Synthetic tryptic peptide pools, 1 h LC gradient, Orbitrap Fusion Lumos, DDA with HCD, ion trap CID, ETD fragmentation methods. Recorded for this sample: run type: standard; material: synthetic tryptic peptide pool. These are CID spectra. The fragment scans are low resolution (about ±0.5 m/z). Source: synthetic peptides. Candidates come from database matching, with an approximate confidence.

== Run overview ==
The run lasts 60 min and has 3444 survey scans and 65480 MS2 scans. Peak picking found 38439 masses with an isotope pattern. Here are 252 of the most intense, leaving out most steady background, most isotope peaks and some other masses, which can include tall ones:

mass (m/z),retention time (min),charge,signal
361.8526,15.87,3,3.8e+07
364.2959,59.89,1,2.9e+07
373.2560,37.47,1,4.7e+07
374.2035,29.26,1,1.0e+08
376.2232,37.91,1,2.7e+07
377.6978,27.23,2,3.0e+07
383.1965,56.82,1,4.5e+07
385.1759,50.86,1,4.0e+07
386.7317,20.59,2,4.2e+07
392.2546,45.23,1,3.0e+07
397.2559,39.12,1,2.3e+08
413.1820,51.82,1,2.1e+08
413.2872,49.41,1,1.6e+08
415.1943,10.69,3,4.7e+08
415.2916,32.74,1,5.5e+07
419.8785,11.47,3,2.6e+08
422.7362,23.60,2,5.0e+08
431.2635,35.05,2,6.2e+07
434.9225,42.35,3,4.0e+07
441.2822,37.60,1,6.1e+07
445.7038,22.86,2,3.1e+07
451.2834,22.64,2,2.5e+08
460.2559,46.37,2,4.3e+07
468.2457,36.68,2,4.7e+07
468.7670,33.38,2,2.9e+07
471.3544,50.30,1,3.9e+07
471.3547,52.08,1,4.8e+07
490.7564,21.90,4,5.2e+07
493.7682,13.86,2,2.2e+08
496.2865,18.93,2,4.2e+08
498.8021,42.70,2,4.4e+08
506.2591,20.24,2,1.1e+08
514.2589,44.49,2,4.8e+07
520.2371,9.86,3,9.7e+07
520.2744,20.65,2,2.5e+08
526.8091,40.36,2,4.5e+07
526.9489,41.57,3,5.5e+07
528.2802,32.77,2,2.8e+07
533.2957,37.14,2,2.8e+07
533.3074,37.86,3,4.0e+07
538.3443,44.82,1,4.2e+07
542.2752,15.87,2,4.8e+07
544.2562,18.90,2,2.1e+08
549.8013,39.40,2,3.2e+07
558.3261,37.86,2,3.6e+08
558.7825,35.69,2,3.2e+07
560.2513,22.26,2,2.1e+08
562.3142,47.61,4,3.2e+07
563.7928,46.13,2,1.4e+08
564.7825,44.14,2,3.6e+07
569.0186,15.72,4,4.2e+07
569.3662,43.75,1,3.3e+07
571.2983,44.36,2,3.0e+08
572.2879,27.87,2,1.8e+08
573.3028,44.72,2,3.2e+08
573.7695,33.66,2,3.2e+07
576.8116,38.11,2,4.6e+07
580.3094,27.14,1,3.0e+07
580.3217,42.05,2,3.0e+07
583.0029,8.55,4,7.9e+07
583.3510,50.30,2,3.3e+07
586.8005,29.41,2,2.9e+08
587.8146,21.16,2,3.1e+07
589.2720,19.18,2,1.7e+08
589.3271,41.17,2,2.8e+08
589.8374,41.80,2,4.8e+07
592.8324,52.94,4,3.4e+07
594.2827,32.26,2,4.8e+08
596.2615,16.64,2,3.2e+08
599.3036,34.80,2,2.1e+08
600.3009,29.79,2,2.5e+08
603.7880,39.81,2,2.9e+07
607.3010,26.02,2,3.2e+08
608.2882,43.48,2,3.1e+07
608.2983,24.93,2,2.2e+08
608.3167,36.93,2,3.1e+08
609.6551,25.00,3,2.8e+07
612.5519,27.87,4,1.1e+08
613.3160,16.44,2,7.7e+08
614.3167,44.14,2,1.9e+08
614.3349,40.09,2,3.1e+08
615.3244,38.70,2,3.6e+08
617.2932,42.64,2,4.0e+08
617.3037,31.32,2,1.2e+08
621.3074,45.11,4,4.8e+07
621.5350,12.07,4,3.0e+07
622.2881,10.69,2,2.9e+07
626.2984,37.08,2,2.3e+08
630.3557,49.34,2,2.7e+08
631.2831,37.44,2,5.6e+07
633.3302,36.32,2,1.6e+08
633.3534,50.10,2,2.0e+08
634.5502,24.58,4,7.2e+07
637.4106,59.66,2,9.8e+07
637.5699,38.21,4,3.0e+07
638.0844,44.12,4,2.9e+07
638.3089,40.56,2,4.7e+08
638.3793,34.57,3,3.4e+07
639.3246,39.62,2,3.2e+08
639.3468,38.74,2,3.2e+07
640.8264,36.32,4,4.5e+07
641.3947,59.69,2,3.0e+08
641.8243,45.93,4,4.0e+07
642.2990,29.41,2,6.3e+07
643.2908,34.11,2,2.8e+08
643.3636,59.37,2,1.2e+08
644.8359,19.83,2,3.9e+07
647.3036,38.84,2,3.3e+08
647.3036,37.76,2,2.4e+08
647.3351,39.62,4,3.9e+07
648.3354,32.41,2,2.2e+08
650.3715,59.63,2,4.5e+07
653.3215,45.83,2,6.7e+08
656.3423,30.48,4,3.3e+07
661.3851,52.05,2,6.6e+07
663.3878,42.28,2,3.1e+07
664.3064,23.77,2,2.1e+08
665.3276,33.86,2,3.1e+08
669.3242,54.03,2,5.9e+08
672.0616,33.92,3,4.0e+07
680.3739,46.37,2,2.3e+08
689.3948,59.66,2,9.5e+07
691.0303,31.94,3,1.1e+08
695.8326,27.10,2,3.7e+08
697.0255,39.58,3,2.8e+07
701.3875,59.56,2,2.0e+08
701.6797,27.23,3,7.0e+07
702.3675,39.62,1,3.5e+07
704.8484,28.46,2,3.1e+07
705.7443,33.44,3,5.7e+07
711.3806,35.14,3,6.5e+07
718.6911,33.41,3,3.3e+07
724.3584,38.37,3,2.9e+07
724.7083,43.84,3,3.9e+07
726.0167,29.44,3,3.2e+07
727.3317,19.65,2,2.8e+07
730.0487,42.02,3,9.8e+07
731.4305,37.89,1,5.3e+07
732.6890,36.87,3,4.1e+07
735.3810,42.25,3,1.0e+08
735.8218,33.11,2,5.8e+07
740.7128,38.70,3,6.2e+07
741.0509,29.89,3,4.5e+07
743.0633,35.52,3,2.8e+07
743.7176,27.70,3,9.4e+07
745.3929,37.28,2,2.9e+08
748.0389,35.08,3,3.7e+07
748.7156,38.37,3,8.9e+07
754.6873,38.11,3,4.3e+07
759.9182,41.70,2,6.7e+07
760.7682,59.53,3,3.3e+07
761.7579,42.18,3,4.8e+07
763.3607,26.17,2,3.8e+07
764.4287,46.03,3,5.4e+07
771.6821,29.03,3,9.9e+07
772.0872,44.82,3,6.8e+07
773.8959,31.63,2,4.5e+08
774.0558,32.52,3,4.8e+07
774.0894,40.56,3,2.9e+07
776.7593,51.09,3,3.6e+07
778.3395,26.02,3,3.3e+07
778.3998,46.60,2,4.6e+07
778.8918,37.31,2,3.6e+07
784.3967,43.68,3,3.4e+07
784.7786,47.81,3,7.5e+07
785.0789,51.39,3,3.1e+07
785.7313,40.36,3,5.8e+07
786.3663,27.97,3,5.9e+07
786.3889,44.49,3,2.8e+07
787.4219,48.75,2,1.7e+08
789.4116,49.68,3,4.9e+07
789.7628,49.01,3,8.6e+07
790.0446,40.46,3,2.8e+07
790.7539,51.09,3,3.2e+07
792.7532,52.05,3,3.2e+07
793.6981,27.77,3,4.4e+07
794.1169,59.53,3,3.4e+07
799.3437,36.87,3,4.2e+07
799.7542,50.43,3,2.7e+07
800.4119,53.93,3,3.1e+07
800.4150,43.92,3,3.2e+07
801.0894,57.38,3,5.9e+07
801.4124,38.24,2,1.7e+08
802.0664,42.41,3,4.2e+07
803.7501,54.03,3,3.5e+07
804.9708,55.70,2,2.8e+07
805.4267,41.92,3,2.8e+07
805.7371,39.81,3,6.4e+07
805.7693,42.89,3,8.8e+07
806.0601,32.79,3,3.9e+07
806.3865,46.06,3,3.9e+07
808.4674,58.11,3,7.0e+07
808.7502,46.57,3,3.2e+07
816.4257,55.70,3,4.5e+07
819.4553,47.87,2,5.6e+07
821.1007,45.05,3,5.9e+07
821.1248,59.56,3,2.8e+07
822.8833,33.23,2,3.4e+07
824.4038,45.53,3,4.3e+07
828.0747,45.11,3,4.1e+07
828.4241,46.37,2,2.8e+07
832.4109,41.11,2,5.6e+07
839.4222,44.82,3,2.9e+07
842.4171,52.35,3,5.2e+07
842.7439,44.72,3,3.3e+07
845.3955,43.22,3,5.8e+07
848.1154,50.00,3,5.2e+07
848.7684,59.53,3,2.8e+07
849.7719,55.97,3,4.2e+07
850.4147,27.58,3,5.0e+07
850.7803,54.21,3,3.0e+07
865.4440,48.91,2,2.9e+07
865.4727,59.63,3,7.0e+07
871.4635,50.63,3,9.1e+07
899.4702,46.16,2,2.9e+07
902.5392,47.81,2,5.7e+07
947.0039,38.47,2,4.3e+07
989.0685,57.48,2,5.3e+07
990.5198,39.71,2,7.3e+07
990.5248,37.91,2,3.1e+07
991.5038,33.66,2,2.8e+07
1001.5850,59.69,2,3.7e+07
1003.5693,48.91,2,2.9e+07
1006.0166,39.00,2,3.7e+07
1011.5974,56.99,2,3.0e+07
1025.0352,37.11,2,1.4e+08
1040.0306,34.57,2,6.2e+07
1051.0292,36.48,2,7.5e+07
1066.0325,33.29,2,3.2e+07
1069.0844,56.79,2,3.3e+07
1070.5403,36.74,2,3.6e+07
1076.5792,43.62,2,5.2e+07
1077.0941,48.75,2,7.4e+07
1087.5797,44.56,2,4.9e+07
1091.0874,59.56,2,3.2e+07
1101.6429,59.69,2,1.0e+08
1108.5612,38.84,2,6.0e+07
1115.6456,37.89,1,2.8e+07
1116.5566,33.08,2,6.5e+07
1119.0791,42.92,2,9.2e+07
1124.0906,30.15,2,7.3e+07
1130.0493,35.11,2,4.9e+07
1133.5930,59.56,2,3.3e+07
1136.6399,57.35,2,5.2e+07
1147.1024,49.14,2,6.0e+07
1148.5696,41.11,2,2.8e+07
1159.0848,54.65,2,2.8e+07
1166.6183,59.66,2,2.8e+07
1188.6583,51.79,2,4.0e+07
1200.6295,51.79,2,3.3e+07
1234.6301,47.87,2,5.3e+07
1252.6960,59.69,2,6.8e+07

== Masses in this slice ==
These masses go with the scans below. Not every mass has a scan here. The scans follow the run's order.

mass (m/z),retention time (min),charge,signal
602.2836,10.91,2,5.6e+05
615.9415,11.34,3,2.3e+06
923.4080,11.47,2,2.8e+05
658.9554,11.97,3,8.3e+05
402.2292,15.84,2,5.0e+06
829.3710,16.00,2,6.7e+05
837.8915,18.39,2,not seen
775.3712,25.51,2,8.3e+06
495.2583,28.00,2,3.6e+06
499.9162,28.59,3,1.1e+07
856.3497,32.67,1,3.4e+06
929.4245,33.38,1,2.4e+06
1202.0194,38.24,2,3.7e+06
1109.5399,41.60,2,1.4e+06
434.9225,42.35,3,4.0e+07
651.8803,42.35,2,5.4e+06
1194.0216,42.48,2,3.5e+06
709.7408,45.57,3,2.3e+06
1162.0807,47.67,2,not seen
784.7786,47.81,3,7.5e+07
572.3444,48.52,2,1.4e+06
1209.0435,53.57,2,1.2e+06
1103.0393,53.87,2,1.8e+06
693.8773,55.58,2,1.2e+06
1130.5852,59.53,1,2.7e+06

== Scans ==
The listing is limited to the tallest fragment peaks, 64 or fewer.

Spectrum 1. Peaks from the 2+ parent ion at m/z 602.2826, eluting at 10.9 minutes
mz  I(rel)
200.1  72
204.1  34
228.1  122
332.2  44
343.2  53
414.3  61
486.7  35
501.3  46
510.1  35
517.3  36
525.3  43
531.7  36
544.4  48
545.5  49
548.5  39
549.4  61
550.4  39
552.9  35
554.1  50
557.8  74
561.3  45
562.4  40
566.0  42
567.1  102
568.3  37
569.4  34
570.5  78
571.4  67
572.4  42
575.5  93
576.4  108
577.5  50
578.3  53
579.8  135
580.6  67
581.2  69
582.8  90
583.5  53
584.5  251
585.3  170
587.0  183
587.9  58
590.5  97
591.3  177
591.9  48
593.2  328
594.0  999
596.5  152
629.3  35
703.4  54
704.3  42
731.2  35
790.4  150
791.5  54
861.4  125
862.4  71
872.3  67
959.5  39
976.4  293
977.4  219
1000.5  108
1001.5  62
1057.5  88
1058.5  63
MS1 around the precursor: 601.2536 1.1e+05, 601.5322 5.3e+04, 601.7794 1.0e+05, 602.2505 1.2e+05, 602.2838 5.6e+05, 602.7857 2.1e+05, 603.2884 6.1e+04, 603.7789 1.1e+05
Candidates, best first: {"NLDASKENGAGQ": 0.99}
Fragment matches: 204.1 is y2 +GQ, 332.2 is y4 +GA, 703.4 is y7 +KEN, 790.4 is y8 +S, 861.4 is y9 +A, 976.4 is y10 +D, 228.1 is b2 +NL, 343.2 is b3 +D, 414.3 is b4 +A, 501.3 is b5 +S, 629.3 is b6 +K, 1000.5 is b10, 1057.5 is b11 +G, 959.5 is y10-NH3, 200.1 is a2, 593.2 is prec-H2O(2+), 791.5 is y8 iso1, 862.4 is y9 iso1, 977.4 is y10 iso1, 1001.5 is b10 iso1, 1058.5 is b11 iso1

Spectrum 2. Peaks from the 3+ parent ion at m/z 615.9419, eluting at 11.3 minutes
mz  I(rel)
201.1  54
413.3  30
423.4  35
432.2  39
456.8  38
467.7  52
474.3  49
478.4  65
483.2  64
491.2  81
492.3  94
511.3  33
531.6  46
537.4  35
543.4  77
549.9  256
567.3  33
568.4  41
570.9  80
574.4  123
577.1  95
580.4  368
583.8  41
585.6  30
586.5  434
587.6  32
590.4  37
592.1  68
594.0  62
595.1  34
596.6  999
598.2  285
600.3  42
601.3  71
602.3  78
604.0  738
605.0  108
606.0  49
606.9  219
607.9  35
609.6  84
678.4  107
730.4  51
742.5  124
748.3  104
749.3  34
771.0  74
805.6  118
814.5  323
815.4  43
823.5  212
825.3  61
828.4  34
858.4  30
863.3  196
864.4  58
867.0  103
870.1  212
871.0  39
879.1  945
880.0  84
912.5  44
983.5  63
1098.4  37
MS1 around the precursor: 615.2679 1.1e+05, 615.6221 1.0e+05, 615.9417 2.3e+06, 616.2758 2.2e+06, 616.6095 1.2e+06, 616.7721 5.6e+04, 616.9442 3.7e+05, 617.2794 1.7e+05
Candidates, best first: {"LSTQHEESADEQKGSEA": 0.99}
Fragment matches: 491.2 is y5, 748.3 is y7 +EQ, 863.3 is y8 +D, 432.2 is y8(2+), 467.7 is y9(2+) +A, 511.3 is y10(2+) +S, 823.5 is y15(2+), 867.0 is y16(2+) +S, 567.3 is b5, 825.3 is b7 +EE, 912.5 is b8 +S, 456.8 is b8(2+), 983.5 is b9 +A, 492.3 is b9(2+), 1098.4 is b10 +D, 549.9 is b10(2+), 742.5 is b13(2+) +EQK, 771.0 is b14(2+) +G, 814.5 is b15(2+) +S, 879.1 is b16(2+) +E, 586.5 is b16(3+), 601.3 is y6-H2O, 602.3 is y6-NH3, 730.4 is y7-H2O, 805.6 is b15-H2O(2+), 870.1 is b16-H2O(2+), 678.4 is b12(2+) or b6-H2O, 749.3 is y7 iso1, 864.4 is y8 iso1

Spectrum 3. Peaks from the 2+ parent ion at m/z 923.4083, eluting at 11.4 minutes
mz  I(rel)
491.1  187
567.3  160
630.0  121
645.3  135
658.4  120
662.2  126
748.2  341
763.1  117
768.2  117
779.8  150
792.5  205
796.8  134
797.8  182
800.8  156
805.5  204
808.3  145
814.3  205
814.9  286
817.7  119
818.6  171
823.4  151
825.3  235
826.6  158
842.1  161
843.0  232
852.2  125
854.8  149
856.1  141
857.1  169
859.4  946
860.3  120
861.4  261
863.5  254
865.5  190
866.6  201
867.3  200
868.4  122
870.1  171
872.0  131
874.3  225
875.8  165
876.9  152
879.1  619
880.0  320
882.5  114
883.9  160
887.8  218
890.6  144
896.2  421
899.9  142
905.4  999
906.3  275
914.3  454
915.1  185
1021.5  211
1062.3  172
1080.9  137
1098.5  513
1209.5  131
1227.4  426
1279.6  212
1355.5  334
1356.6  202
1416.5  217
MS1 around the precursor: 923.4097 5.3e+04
The same neutral mass as scan 2, at another charge and at about the same time. The peaks in common include that scan's b5, b7, b10, b16(2+), y5, y7 and y15(2+).
Candidates, best first: {"LSTQHEESADEQKGSEA": 0.99}
Fragment matches: 491.1 is y5, 748.2 is y7 +EQ, 1021.5 is y10 +SAD, 1279.6 is y12 +EE, 1416.5 is y13 +H, 823.4 is y15(2+) +TQ, 567.3 is b5, 825.3 is b7 +EE, 1098.5 is b10 +SAD, 1227.4 is b11 +E, 1355.5 is b12 +Q, 879.1 is b16(2+), 808.3 is b7-NH3, 914.3 is prec-H2O(2+), 1356.6 is b12 iso1

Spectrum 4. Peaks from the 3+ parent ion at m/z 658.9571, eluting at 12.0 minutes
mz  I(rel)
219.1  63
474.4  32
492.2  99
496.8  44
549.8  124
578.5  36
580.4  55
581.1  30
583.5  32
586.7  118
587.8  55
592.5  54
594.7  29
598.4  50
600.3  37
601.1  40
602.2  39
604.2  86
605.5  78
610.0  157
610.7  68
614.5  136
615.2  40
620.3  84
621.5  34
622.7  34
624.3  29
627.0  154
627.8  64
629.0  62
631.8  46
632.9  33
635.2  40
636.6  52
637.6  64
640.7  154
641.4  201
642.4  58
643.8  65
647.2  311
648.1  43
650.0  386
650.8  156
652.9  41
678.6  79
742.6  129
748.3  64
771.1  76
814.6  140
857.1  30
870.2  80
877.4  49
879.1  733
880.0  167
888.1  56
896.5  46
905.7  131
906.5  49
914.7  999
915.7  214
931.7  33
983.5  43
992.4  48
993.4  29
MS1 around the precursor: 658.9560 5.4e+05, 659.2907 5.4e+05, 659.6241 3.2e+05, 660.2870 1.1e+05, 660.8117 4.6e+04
Against scan 2, this peptide measures about 129.05 Da heavier. Shared peaks include that scan's b9, b10(2+), b13(2+), b15(2+) and b16(2+). Shifted by that mass, divided by the ion's charge: that scan's y5 to 620.3 (y6 here), y7 to 877.4 (y8 here), y8 to 992.4 (y9 here), y8(2+) to 496.8 (y9(2+) here), y15(2+) to 888.1 (y16(2+) here).
Candidates, best first: {"LSTQHEESADEQKGSEAE": 0.99}
Fragment matches: 219.1 is y2 +AE, 492.2 is y5 +GSE, 620.3 is y6 +K, 748.3 is y7 +Q, 877.4 is y8 +E, 992.4 is y9 +D, 496.8 is y9(2+), 640.7 is y12(2+) +ESA, 888.1 is y16(2+), 983.5 is b9, 549.8 is b10(2+) +D, 614.5 is b11(2+) +E, 742.6 is b13(2+) +QK, 814.6 is b15(2+) +GS, 879.1 is b16(2+) +E, 914.7 is b17(2+) +A, 610.0 is b17(3+), 621.5 is y6 iso1, 993.4 is y9 iso1

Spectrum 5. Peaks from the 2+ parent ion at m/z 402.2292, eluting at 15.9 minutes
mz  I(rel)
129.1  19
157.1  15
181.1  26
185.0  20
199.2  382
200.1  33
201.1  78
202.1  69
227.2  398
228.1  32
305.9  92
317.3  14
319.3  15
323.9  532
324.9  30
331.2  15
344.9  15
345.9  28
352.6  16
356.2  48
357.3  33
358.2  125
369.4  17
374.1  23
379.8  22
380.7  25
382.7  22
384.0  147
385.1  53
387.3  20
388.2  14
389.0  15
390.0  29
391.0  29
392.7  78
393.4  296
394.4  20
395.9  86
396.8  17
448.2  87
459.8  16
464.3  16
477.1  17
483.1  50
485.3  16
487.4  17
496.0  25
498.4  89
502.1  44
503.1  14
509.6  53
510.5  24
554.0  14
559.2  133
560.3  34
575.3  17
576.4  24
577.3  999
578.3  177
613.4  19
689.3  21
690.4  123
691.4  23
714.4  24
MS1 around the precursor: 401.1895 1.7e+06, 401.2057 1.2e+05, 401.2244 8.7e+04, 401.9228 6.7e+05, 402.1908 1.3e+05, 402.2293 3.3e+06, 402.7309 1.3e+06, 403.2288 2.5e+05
Candidates, best first: {"ILEEKTA": 0.99}
Fragment matches: 448.2 is y4, 577.3 is y5 +E, 690.4 is y6 +L, 227.2 is b2 +IL, 356.2 is b3 +E, 714.4 is b6 +EKT, 358.2 is b6(2+), 559.2 is y5-H2O, 199.2 is a2, 393.4 is prec-H2O(2+), 578.3 is y5 iso1, 691.4 is y6 iso1

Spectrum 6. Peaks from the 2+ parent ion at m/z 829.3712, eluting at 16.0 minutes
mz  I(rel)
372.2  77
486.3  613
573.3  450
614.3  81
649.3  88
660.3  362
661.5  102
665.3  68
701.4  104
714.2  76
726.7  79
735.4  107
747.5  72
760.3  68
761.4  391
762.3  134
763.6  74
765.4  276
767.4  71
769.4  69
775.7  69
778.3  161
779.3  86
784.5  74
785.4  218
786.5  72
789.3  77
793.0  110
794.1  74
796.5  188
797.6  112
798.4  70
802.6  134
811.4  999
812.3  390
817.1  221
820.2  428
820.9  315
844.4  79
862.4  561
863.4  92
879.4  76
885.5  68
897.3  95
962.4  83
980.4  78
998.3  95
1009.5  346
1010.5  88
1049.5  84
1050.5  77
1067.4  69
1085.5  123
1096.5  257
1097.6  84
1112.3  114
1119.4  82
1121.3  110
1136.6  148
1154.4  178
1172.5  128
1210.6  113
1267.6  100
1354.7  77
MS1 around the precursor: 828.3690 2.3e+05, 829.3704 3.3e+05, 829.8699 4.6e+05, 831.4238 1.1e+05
Candidates, best first: {"TSDSGNSFTTSSPQNK": 0.99}
Fragment matches: 486.3 is y4, 573.3 is y5 +S, 660.3 is y6 +S, 761.4 is y7 +T, 862.4 is y8 +T, 1009.5 is y9 +F, 1096.5 is y10 +S, 1210.6 is y11 +N, 1267.6 is y12 +G, 1354.7 is y13 +S, 735.4 is y14(2+) +D, 649.3 is b7, 897.3 is b9 +FT, 998.3 is b10 +T, 1085.5 is b11 +S, 1172.5 is b12 +S, 372.2 is y3-NH3, 844.4 is y8-H2O, 778.3 is b8-H2O, 879.4 is b9-H2O, 980.4 is b10-H2O, 1067.4 is b11-H2O, 1154.4 is b12-H2O, 820.2 is prec-H2O(2+), 661.5 is y6 iso1, 762.3 is y7 iso1, 863.4 is y8 iso1, 1010.5 is y9 iso1, 1097.6 is y10 iso1

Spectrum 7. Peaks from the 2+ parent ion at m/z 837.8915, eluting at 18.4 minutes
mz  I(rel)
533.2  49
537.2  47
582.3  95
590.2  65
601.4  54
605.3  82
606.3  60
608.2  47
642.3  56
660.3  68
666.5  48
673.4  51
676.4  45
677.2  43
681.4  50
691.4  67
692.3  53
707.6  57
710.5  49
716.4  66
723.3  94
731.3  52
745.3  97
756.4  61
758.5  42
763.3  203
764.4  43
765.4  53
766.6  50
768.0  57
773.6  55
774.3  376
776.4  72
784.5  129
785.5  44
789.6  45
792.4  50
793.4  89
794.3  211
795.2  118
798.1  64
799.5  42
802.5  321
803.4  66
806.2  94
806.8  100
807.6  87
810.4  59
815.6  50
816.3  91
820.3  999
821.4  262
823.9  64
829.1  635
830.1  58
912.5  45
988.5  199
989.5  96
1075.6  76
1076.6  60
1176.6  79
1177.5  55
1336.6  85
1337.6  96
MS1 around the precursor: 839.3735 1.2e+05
Candidates, best first: {"APGIC[Carbamidomethyl]TSPQSASQENK": 0.99}
Fragment matches: 605.3 is y5, 676.4 is y6 +A, 763.3 is y7 +S, 988.5 is y9 +PQ, 1075.6 is y10 +S, 1176.6 is y11 +T, 1336.6 is y12 +C[Carbamidomethyl], 802.5 is y15(2+) +PGI, 784.5 is b8, 912.5 is b9 +Q, 745.3 is y7-H2O, 793.4 is y15-H2O(2+), 582.3 is b6-H2O, 829.1 is prec-H2O(2+), 764.4 is y7 iso1, 785.5 is b8 iso1, 989.5 is y9 iso1, 1076.6 is y10 iso1, 1177.5 is y11 iso1

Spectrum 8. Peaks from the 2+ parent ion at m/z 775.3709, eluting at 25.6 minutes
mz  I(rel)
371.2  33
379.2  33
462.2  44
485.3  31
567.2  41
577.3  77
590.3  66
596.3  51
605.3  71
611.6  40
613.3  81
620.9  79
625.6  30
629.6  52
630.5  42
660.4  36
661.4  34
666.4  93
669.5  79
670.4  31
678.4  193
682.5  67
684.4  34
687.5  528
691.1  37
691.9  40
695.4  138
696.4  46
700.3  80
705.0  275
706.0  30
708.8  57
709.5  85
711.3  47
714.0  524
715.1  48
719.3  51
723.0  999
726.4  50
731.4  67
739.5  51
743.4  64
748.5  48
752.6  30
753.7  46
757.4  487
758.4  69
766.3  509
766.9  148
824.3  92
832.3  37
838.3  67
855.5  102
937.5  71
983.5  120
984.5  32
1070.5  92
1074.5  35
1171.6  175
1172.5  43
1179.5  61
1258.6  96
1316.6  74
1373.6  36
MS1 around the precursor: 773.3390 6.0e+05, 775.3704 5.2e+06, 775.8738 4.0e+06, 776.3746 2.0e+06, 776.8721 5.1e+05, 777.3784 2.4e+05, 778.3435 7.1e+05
Candidates, best first: {"GEIANQLEKSTSDAS": 0.99}
Fragment matches: 379.2 is y4, 567.2 is y6 +ST, 695.4 is y7 +K, 824.3 is y8 +E, 937.5 is y9 +L, 1179.5 is y11 +NQ, 590.3 is y11(2+), 682.5 is y13(2+) +IA, 371.2 is b4, 485.3 is b5 +N, 613.3 is b6 +Q, 726.4 is b7 +L, 855.5 is b8 +E, 983.5 is b9 +K, 1070.5 is b10 +S, 1171.6 is b11 +T, 1258.6 is b12 +S, 1373.6 is b13 +D, 687.5 is b13(2+), 723.0 is b14(2+) +A, 462.2 is y5-H2O, 596.3 is b6-NH3, 709.5 is b7-NH3, 838.3 is b8-NH3, 714.0 is b14-H2O(2+), 766.3 is prec-H2O(2+), 696.4 is y7 iso1, 984.5 is b9 iso1, 1172.5 is b11 iso1

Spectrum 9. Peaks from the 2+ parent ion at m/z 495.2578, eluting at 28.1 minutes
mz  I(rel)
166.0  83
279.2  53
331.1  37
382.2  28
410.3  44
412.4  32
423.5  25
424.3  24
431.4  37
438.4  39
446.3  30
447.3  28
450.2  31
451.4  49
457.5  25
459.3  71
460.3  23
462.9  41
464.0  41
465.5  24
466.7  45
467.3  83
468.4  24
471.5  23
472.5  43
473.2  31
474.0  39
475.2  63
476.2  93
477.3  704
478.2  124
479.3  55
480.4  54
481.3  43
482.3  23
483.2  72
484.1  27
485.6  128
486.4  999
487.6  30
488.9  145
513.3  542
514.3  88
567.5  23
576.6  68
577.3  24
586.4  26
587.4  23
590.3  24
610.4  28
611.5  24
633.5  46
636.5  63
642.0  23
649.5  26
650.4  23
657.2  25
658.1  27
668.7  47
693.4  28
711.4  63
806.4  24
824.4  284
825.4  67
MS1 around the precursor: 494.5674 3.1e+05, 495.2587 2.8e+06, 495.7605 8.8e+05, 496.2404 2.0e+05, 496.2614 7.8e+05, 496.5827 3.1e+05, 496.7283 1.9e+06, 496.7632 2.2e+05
Candidates, best first: {"DRQLPTLM[Oxidation]": 0.99}
Fragment matches: 166.0 is y1 +M[Oxidation], 279.2 is y2 +L, 477.3 is y4 +PT, 590.3 is y5 +L, 513.3 is b4, 610.4 is b5 +P, 711.4 is b6 +T, 824.4 is b7 +L, 459.3 is y4-H2O, 382.2 is b3-H2O, 693.4 is b6-H2O, 806.4 is b7-H2O, 486.4 is prec-H2O(2+), 460.3 is y4-H2O iso1, 478.2 is y4 iso1, 514.3 is b4 iso1, 825.4 is b7 iso1

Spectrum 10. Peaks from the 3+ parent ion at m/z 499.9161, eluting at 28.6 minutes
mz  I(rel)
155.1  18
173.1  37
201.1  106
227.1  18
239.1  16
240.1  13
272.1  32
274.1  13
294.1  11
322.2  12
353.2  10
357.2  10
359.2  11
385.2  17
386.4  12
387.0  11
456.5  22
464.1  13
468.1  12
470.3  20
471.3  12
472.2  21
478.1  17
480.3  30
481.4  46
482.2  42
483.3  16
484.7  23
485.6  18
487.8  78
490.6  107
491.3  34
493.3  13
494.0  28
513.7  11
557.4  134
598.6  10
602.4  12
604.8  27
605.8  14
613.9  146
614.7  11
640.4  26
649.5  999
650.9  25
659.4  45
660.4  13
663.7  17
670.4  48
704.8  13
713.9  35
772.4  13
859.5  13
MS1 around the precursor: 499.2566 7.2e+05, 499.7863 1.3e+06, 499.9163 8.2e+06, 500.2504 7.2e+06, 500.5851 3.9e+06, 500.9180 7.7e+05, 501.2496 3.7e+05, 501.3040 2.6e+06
Candidates, best first: {"AEALSDFTHLHEK": 0.99}
Fragment matches: 456.5 is y7(2+), 557.4 is y9(2+) +SD, 613.9 is y10(2+) +L, 649.5 is y11(2+) +A, 713.9 is y12(2+) +E, 201.1 is b2 +AE, 272.1 is b3 +A, 472.2 is b5 +LS, 604.8 is y10-H2O(2+), 640.4 is y11-H2O(2+), 173.1 is a2, 494.0 is prec-H2O(3+)

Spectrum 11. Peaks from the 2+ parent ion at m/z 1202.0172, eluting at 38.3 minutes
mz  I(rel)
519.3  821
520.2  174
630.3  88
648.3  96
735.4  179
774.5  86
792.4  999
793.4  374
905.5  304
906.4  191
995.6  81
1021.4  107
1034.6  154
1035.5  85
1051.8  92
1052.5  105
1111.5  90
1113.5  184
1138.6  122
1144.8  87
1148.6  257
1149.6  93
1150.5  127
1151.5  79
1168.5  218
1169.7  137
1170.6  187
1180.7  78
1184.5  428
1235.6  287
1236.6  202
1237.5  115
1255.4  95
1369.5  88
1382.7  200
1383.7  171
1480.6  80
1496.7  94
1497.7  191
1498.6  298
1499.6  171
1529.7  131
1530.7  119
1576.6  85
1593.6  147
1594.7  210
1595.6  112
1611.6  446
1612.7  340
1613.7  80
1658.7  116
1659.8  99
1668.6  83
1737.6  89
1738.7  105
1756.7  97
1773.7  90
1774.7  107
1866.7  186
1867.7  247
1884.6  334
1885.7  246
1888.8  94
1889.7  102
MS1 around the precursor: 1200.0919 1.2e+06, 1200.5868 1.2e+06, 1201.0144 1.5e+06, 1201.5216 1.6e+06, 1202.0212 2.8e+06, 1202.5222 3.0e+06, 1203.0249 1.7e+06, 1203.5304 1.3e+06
Candidates, best first: {"DGQLTDDEM[Oxidation]FSNEIGSEPFQK": 0.99}
Fragment matches: 519.3 is y4, 648.3 is y5 +E, 735.4 is y6 +S, 792.4 is y7 +G, 905.5 is y8 +I, 1034.6 is y9 +E, 1148.6 is y10 +N, 1235.6 is y11 +S, 1382.7 is y12 +F, 1529.7 is y13 +M[Oxidation], 1658.7 is y14 +E, 1773.7 is y15 +D, 1888.8 is y16 +D, 995.6 is y17(2+) +T, 1144.8 is y20(2+) +GQL, 630.3 is b6, 1021.4 is b9 +DEM[Oxidation], 1168.5 is b10 +F, 1255.4 is b11 +S, 1369.5 is b12 +N, 1498.6 is b13 +E, 1611.6 is b14 +I, 1668.6 is b15 +G, 1884.6 is b17 +SE, 774.5 is y7-H2O, 1756.7 is y15-NH3, 1150.5 is b10-H2O, 1480.6 is b13-H2O, 1593.6 is b14-H2O, 1594.7 is b14-NH3, 1737.6 is b16-H2O, 1738.7 is b16-NH3, 1866.7 is b17-H2O, 1867.7 is b17-NH3, 520.2 is y4 iso1, 793.4 is y7 iso1, 906.4 is y8 iso1, 1035.5 is y9 iso1, 1149.6 is y10 iso1, 1169.7 is b10 iso1, 1236.6 is y11 iso1, 1383.7 is y12 iso1, 1499.6 is b13 iso1, 1530.7 is y13 iso1, 1595.6 is b14-NH3 iso1, 1612.7 is b14 iso1, 1659.8 is y14 iso1, 1774.7 is y15 iso1, 1885.7 is b17 iso1, 1889.7 is y16 iso1

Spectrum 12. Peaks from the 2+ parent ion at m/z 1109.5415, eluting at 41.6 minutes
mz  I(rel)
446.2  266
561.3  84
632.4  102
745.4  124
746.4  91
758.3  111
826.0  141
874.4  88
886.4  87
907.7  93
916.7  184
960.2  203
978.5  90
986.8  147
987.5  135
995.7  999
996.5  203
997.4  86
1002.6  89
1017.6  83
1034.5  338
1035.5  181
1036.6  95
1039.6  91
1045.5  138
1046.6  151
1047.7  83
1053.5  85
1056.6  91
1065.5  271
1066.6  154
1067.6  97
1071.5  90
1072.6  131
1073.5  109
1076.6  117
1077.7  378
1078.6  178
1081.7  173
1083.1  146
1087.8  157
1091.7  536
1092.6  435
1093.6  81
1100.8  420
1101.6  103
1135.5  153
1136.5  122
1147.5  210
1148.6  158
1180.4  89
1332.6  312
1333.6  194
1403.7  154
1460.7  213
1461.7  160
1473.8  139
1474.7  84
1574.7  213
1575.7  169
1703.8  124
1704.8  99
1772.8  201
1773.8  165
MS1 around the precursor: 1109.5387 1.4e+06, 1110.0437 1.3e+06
Candidates, best first: {"LDASKENGAGQIC[Carbamidomethyl]ELADALSR": 0.99}
Fragment matches: 446.2 is y4, 561.3 is y5 +D, 632.4 is y6 +A, 745.4 is y7 +L, 874.4 is y8 +E, 1034.5 is y9 +C[Carbamidomethyl], 1147.5 is y10 +I, 1332.6 is y12 +GQ, 1403.7 is y13 +A, 1460.7 is y14 +G, 1574.7 is y15 +N, 1703.8 is y16 +E, 916.7 is y17(2+) +K, 960.2 is y18(2+) +S, 995.7 is y19(2+) +A, 758.3 is b7, 886.4 is b9 +GA, 1071.5 is b11 +GQ, 1772.8 is b17, 1053.5 is b11-H2O, 1100.8 is prec-H2O(2+), 1035.5 is y9 iso1, 1148.6 is y10 iso1, 1333.6 is y12 iso1, 1461.7 is y14 iso1, 1575.7 is y15 iso1, 1704.8 is y16 iso1, 1773.8 is b17 iso1

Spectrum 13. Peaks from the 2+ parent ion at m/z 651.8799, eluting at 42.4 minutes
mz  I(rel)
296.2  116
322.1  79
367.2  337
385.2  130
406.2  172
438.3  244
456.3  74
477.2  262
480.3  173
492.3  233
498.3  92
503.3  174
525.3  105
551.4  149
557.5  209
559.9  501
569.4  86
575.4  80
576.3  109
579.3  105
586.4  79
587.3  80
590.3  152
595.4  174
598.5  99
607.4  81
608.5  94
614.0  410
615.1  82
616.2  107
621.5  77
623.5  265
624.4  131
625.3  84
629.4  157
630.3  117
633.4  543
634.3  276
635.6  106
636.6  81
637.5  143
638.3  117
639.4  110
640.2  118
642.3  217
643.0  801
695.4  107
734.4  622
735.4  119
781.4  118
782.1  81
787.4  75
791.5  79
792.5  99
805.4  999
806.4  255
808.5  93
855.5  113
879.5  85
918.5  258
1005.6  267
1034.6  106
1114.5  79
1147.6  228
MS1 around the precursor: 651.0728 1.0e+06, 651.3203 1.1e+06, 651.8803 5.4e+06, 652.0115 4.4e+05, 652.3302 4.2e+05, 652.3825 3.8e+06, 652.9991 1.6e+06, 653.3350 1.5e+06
Candidates, best first: {"LALSIASGLAHLH": 0.99}
Fragment matches: 406.2 is y3 +HLH, 477.2 is y4 +A, 590.3 is y5 +L, 734.4 is y7 +SG, 805.4 is y8 +A, 918.5 is y9 +I, 1005.6 is y10 +S, 503.3 is y10(2+), 559.9 is y11(2+) +L, 595.4 is y12(2+) +A, 385.2 is b4, 498.3 is b5 +I, 569.4 is b6 +A, 1034.6 is b11, 1147.6 is b12 +L, 787.4 is y8-H2O, 586.4 is y12-H2O(2+), 367.2 is b4-H2O, 480.3 is b5-H2O, 695.4 is b8-H2O, 808.5 is b9-H2O, 879.5 is b10-H2O, 643.0 is prec-H2O(2+), 735.4 is y7 iso1, 806.4 is y8 iso1

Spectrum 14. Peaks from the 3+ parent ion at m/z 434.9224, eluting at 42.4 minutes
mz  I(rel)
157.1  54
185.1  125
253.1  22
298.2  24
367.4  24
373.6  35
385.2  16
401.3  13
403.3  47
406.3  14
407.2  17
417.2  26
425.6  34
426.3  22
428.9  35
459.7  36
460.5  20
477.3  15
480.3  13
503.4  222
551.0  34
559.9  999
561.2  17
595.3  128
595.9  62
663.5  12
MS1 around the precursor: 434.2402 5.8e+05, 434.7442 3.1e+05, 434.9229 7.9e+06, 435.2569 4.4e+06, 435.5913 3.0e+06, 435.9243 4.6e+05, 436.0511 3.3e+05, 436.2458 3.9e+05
The same neutral mass as scan 13, in a different charge state and at about the same time. The peaks in common include that scan's b4, y10(2+), y11(2+) and y12(2+).
Candidates, best first: {"LALSIASGLAHLH": 0.99}
Fragment matches: 403.3 is y8(2+), 459.7 is y9(2+) +I, 503.4 is y10(2+) +S, 559.9 is y11(2+) +L, 595.3 is y12(2+) +A, 185.1 is b2 +LA, 298.2 is b3 +L, 385.2 is b4 +S, 551.0 is y11-H2O(2+), 157.1 is a2, 428.9 is prec-H2O(3+)

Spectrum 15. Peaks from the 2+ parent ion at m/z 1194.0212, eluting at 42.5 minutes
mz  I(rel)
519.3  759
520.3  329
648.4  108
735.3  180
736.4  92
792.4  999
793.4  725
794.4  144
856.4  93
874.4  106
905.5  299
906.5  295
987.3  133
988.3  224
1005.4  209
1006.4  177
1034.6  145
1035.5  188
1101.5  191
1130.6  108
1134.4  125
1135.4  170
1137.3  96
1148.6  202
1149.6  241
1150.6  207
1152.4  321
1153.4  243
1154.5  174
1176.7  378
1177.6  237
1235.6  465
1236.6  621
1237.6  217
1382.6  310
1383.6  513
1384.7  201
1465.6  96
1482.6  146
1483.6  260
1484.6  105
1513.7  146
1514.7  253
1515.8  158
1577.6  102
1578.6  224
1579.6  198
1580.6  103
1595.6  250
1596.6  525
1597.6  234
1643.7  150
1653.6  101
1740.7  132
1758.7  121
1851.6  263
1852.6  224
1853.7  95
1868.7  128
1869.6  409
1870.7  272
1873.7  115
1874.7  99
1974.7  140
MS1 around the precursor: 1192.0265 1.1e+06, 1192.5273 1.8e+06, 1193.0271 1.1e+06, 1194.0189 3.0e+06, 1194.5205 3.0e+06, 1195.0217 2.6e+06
Compared with scan 11, this peptide measures about 15.99 Da lighter. Shared peaks include that scan's y5, y6, y7, y8, y9, y10, y11 and y12. Moved by the same mass: that scan's b9 to 1005.4, b10 to 1152.4, b13 to 1482.6, b14 to 1595.6, b17 to 1868.7.
Candidates, best first: {"DGQLTDDEMFSNEIGSEPFQK": 0.99}
Fragment matches: 519.3 is y4, 648.4 is y5 +E, 735.3 is y6 +S, 792.4 is y7 +G, 905.5 is y8 +I, 1034.6 is y9 +E, 1148.6 is y10 +N, 1235.6 is y11 +S, 1382.6 is y12 +F, 1513.7 is y13 +M, 874.4 is b8, 1005.4 is b9 +M, 1152.4 is b10 +F, 1482.6 is b13 +SNE, 1595.6 is b14 +I, 1868.7 is b17 +GSE, 1130.6 is y10-H2O, 856.4 is b8-H2O, 988.3 is b9-NH3, 1134.4 is b10-H2O, 1135.4 is b10-NH3, 1465.6 is b13-NH3, 1577.6 is b14-H2O, 1578.6 is b14-NH3, 1851.6 is b17-NH3, 987.3 is b9-H2O or y17(2+), 520.3 is y4 iso1, 736.4 is y6 iso1, 1153.4 is b10 iso1, 1579.6 is b14-NH3 iso1, 1852.6 is b17-NH3 iso1

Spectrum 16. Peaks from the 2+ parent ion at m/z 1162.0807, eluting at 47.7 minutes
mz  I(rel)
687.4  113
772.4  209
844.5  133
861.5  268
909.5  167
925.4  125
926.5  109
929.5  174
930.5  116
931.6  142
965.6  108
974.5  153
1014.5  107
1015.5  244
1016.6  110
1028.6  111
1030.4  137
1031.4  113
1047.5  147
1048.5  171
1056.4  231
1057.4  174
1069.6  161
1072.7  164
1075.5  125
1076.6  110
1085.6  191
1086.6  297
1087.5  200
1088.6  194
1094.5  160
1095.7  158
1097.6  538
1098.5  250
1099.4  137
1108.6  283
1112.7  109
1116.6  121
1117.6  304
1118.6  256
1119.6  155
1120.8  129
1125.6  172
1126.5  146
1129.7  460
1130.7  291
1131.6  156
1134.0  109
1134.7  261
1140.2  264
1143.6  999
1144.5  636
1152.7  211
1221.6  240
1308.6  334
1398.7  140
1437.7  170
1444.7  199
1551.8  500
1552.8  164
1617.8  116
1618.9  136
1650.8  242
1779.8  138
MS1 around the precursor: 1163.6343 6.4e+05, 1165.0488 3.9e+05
Candidates, best first: {"PFGLEEVNESSC[Carbamidomethyl]LSSSLLINK": 0.99}
Fragment matches: 687.4 is y6, 861.5 is y8 +SS, 974.5 is y9 +L, 1134.7 is y10 +C[Carbamidomethyl], 1221.6 is y11 +S, 1308.6 is y12 +S, 1437.7 is y13 +E, 1551.8 is y14 +N, 1650.8 is y15 +V, 1779.8 is y16 +E, 772.4 is b7, 1015.5 is b9 +NE, 844.5 is y8-NH3, 1116.6 is y10-H2O, 1117.6 is y10-NH3, 1085.6 is b10-NH3, 1444.7 is b13-H2O, 1016.6 is b9 iso1, 1118.6 is y10-NH3 iso1, 1552.8 is y14 iso1

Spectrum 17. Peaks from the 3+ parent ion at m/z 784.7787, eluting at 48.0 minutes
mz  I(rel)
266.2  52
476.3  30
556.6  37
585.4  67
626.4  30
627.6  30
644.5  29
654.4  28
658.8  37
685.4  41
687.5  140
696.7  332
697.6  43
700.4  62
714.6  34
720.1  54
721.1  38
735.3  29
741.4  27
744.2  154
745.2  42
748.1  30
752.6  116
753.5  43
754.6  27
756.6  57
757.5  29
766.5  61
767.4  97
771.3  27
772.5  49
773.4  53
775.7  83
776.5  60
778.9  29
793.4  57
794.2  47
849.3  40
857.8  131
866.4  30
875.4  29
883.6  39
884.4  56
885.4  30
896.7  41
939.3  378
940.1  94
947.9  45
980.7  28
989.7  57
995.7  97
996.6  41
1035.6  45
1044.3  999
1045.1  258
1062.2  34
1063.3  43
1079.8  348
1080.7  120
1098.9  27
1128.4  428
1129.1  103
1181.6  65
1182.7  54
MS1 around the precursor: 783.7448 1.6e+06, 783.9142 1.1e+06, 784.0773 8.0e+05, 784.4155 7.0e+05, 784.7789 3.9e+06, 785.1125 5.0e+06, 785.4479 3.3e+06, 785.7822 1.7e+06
Candidates, best first: unknown

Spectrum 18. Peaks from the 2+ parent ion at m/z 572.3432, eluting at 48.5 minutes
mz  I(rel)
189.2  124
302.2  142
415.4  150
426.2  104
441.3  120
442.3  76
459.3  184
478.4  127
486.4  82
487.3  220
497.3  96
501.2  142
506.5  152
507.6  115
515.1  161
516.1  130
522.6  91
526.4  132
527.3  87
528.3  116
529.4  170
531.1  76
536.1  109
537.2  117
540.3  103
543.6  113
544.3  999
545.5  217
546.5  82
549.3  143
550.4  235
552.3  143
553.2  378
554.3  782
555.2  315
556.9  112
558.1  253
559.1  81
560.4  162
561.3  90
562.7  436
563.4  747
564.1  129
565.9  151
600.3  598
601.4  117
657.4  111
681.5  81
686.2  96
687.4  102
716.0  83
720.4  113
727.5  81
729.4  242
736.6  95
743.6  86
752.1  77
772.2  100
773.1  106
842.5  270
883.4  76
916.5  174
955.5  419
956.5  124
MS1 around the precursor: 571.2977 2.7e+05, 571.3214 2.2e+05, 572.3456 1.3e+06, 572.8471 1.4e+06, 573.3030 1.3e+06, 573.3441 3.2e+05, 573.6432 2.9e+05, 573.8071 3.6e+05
Candidates, best first: {"VKQMIEIIGL": 0.99}
Fragment matches: 189.2 is y2 +GL, 302.2 is y3 +I, 415.4 is y4 +I, 544.3 is y5 +E, 657.4 is y6 +I, 916.5 is y8 +QM, 487.3 is b4, 600.3 is b5 +I, 729.4 is b6 +E, 842.5 is b7 +I, 955.5 is b8 +I, 526.4 is y5-H2O, 459.3 is a4, 563.4 is prec-H2O(2+), 545.5 is y5 iso1, 601.4 is b5 iso1, 956.5 is b8 iso1

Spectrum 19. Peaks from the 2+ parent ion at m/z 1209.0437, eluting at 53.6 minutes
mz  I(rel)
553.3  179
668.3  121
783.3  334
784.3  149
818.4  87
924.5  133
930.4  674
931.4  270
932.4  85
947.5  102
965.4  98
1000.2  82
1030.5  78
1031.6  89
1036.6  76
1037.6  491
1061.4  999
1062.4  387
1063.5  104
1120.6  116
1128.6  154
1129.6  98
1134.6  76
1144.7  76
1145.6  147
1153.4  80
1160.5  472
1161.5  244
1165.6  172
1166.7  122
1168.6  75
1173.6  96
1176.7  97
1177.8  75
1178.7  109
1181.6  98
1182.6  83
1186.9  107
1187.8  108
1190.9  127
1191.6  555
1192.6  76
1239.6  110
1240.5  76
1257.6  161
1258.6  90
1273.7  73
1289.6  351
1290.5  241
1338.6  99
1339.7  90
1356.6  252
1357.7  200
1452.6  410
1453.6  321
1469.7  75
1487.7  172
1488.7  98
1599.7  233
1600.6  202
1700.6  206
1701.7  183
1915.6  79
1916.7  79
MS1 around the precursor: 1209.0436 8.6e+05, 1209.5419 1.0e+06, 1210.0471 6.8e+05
Candidates, best first: {"VMAVTSQTFYEVMFDDGSFSR": 0.99}
Fragment matches: 553.3 is y5, 668.3 is y6 +D, 783.3 is y7 +D, 930.4 is y8 +F, 1061.4 is y9 +M, 1160.5 is y10 +V, 1289.6 is y11 +E, 1452.6 is y12 +Y, 1599.7 is y13 +F, 1700.6 is y14 +T, 818.4 is b8, 965.4 is b9 +F, 1128.6 is b10 +Y, 1257.6 is b11 +E, 1356.6 is b12 +V, 1487.7 is b13 +M, 947.5 is b9-H2O, 1239.6 is b11-H2O, 1338.6 is b12-H2O, 1469.7 is b13-H2O, 784.3 is y7 iso1, 931.4 is y8 iso1, 1062.4 is y9 iso1, 1129.6 is b10 iso1, 1161.5 is y10 iso1, 1258.6 is b11 iso1, 1290.5 is y11 iso1, 1357.7 is b12 iso1, 1453.6 is y12 iso1, 1488.7 is b13 iso1, 1600.6 is y13 iso1, 1701.7 is y14 iso1

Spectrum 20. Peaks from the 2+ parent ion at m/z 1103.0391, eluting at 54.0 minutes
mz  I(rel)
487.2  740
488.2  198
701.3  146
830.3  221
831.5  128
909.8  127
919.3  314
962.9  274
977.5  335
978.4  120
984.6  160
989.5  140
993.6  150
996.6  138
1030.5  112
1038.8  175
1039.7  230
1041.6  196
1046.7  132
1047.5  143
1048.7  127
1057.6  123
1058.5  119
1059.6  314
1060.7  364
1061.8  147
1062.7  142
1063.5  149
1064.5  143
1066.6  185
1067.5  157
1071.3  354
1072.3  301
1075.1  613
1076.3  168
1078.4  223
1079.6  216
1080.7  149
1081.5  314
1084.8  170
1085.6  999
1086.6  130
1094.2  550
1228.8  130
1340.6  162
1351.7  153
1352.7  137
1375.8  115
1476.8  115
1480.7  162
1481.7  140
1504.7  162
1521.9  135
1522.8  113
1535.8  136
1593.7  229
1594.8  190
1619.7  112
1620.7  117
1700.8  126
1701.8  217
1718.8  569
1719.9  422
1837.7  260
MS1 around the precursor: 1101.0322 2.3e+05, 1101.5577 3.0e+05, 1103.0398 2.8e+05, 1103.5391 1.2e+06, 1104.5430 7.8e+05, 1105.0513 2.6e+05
Candidates, best first: {"QELAAVLEC[Carbamidomethyl]LTFEDVPENK": 0.99}
Fragment matches: 487.2 is y4, 701.3 is y6 +DV, 830.3 is y7 +E, 977.5 is y8 +F, 1078.4 is y9 +T, 1351.7 is y11 +C[Carbamidomethyl]L, 1480.7 is y12 +E, 1593.7 is y13 +L, 1375.8 is b12, 1504.7 is b13 +E, 1619.7 is b14 +D, 1718.8 is b15 +V, 1700.8 is b15-H2O, 1701.8 is b15-NH3, 1094.2 is prec-H2O(2+), 488.2 is y4 iso1, 978.4 is y8 iso1, 1352.7 is y11 iso1, 1481.7 is y12 iso1, 1594.8 is y13 iso1, 1620.7 is b14 iso1, 1719.9 is b15 iso1

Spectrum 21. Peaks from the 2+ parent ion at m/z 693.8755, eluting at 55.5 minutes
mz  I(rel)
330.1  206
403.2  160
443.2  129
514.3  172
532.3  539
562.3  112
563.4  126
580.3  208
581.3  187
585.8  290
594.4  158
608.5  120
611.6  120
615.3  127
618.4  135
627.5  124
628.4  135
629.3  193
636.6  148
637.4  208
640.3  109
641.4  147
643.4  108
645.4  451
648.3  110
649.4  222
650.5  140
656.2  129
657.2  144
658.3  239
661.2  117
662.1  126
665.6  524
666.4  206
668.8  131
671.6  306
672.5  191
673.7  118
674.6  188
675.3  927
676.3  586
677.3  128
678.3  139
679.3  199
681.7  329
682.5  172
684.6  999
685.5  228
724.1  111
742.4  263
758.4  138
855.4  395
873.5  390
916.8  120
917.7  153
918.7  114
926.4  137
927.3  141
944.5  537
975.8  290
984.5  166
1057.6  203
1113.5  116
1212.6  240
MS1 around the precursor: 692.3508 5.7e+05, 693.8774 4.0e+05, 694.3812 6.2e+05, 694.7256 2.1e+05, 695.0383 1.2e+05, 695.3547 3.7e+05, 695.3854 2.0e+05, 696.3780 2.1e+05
Candidates, best first: {"SELLADILEEVR": 0.99}
Fragment matches: 403.2 is y3 +EVR, 532.3 is y4 +E, 645.4 is y5 +L, 758.4 is y6 +I, 873.5 is y7 +D, 944.5 is y8 +A, 1057.6 is y9 +L, 585.8 is y10(2+) +L, 330.1 is b3 +SEL, 443.2 is b4 +L, 514.3 is b5 +A, 629.3 is b6 +D, 742.4 is b7 +I, 855.4 is b8 +L, 984.5 is b9 +E, 1113.5 is b10 +E, 1212.6 is b11 +V, 684.6 is prec-H2O(2+)

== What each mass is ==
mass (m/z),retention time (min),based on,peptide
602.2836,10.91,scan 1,NLDASKENGAGQ
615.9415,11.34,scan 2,LSTQHEESADEQKGSEA
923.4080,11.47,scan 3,LSTQHEESADEQKGSEA
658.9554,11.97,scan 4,LSTQHEESADEQKGSEAE
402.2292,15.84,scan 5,ILEEKTA
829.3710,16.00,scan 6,TSDSGNSFTTSSPQNK
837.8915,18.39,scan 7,APGIC[Carbamidomethyl]TSPQSASQENK
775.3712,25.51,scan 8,GEIANQLEKSTSDAS
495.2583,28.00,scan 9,DRQLPTLM[Oxidation]
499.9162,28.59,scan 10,AEALSDFTHLHEK
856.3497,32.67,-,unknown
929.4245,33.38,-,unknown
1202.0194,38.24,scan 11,DGQLTDDEM[Oxidation]FSNEIGSEPFQK
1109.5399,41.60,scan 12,LDASKENGAGQIC[Carbamidomethyl]ELADALSR
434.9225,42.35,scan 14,LALSIASGLAHLH
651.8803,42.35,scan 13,LALSIASGLAHLH
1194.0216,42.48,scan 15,DGQLTDDEMFSNEIGSEPFQK
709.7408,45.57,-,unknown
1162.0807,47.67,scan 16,PFGLEEVNESSC[Carbamidomethyl]LSSSLLINK
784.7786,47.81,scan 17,unknown
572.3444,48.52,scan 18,VKQMIEIIGL
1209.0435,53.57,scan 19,VMAVTSQTFYEVMFDDGSFSR
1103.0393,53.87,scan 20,QELAAVLEC[Carbamidomethyl]LTFEDVPENK
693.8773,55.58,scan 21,SELLADILEEVR
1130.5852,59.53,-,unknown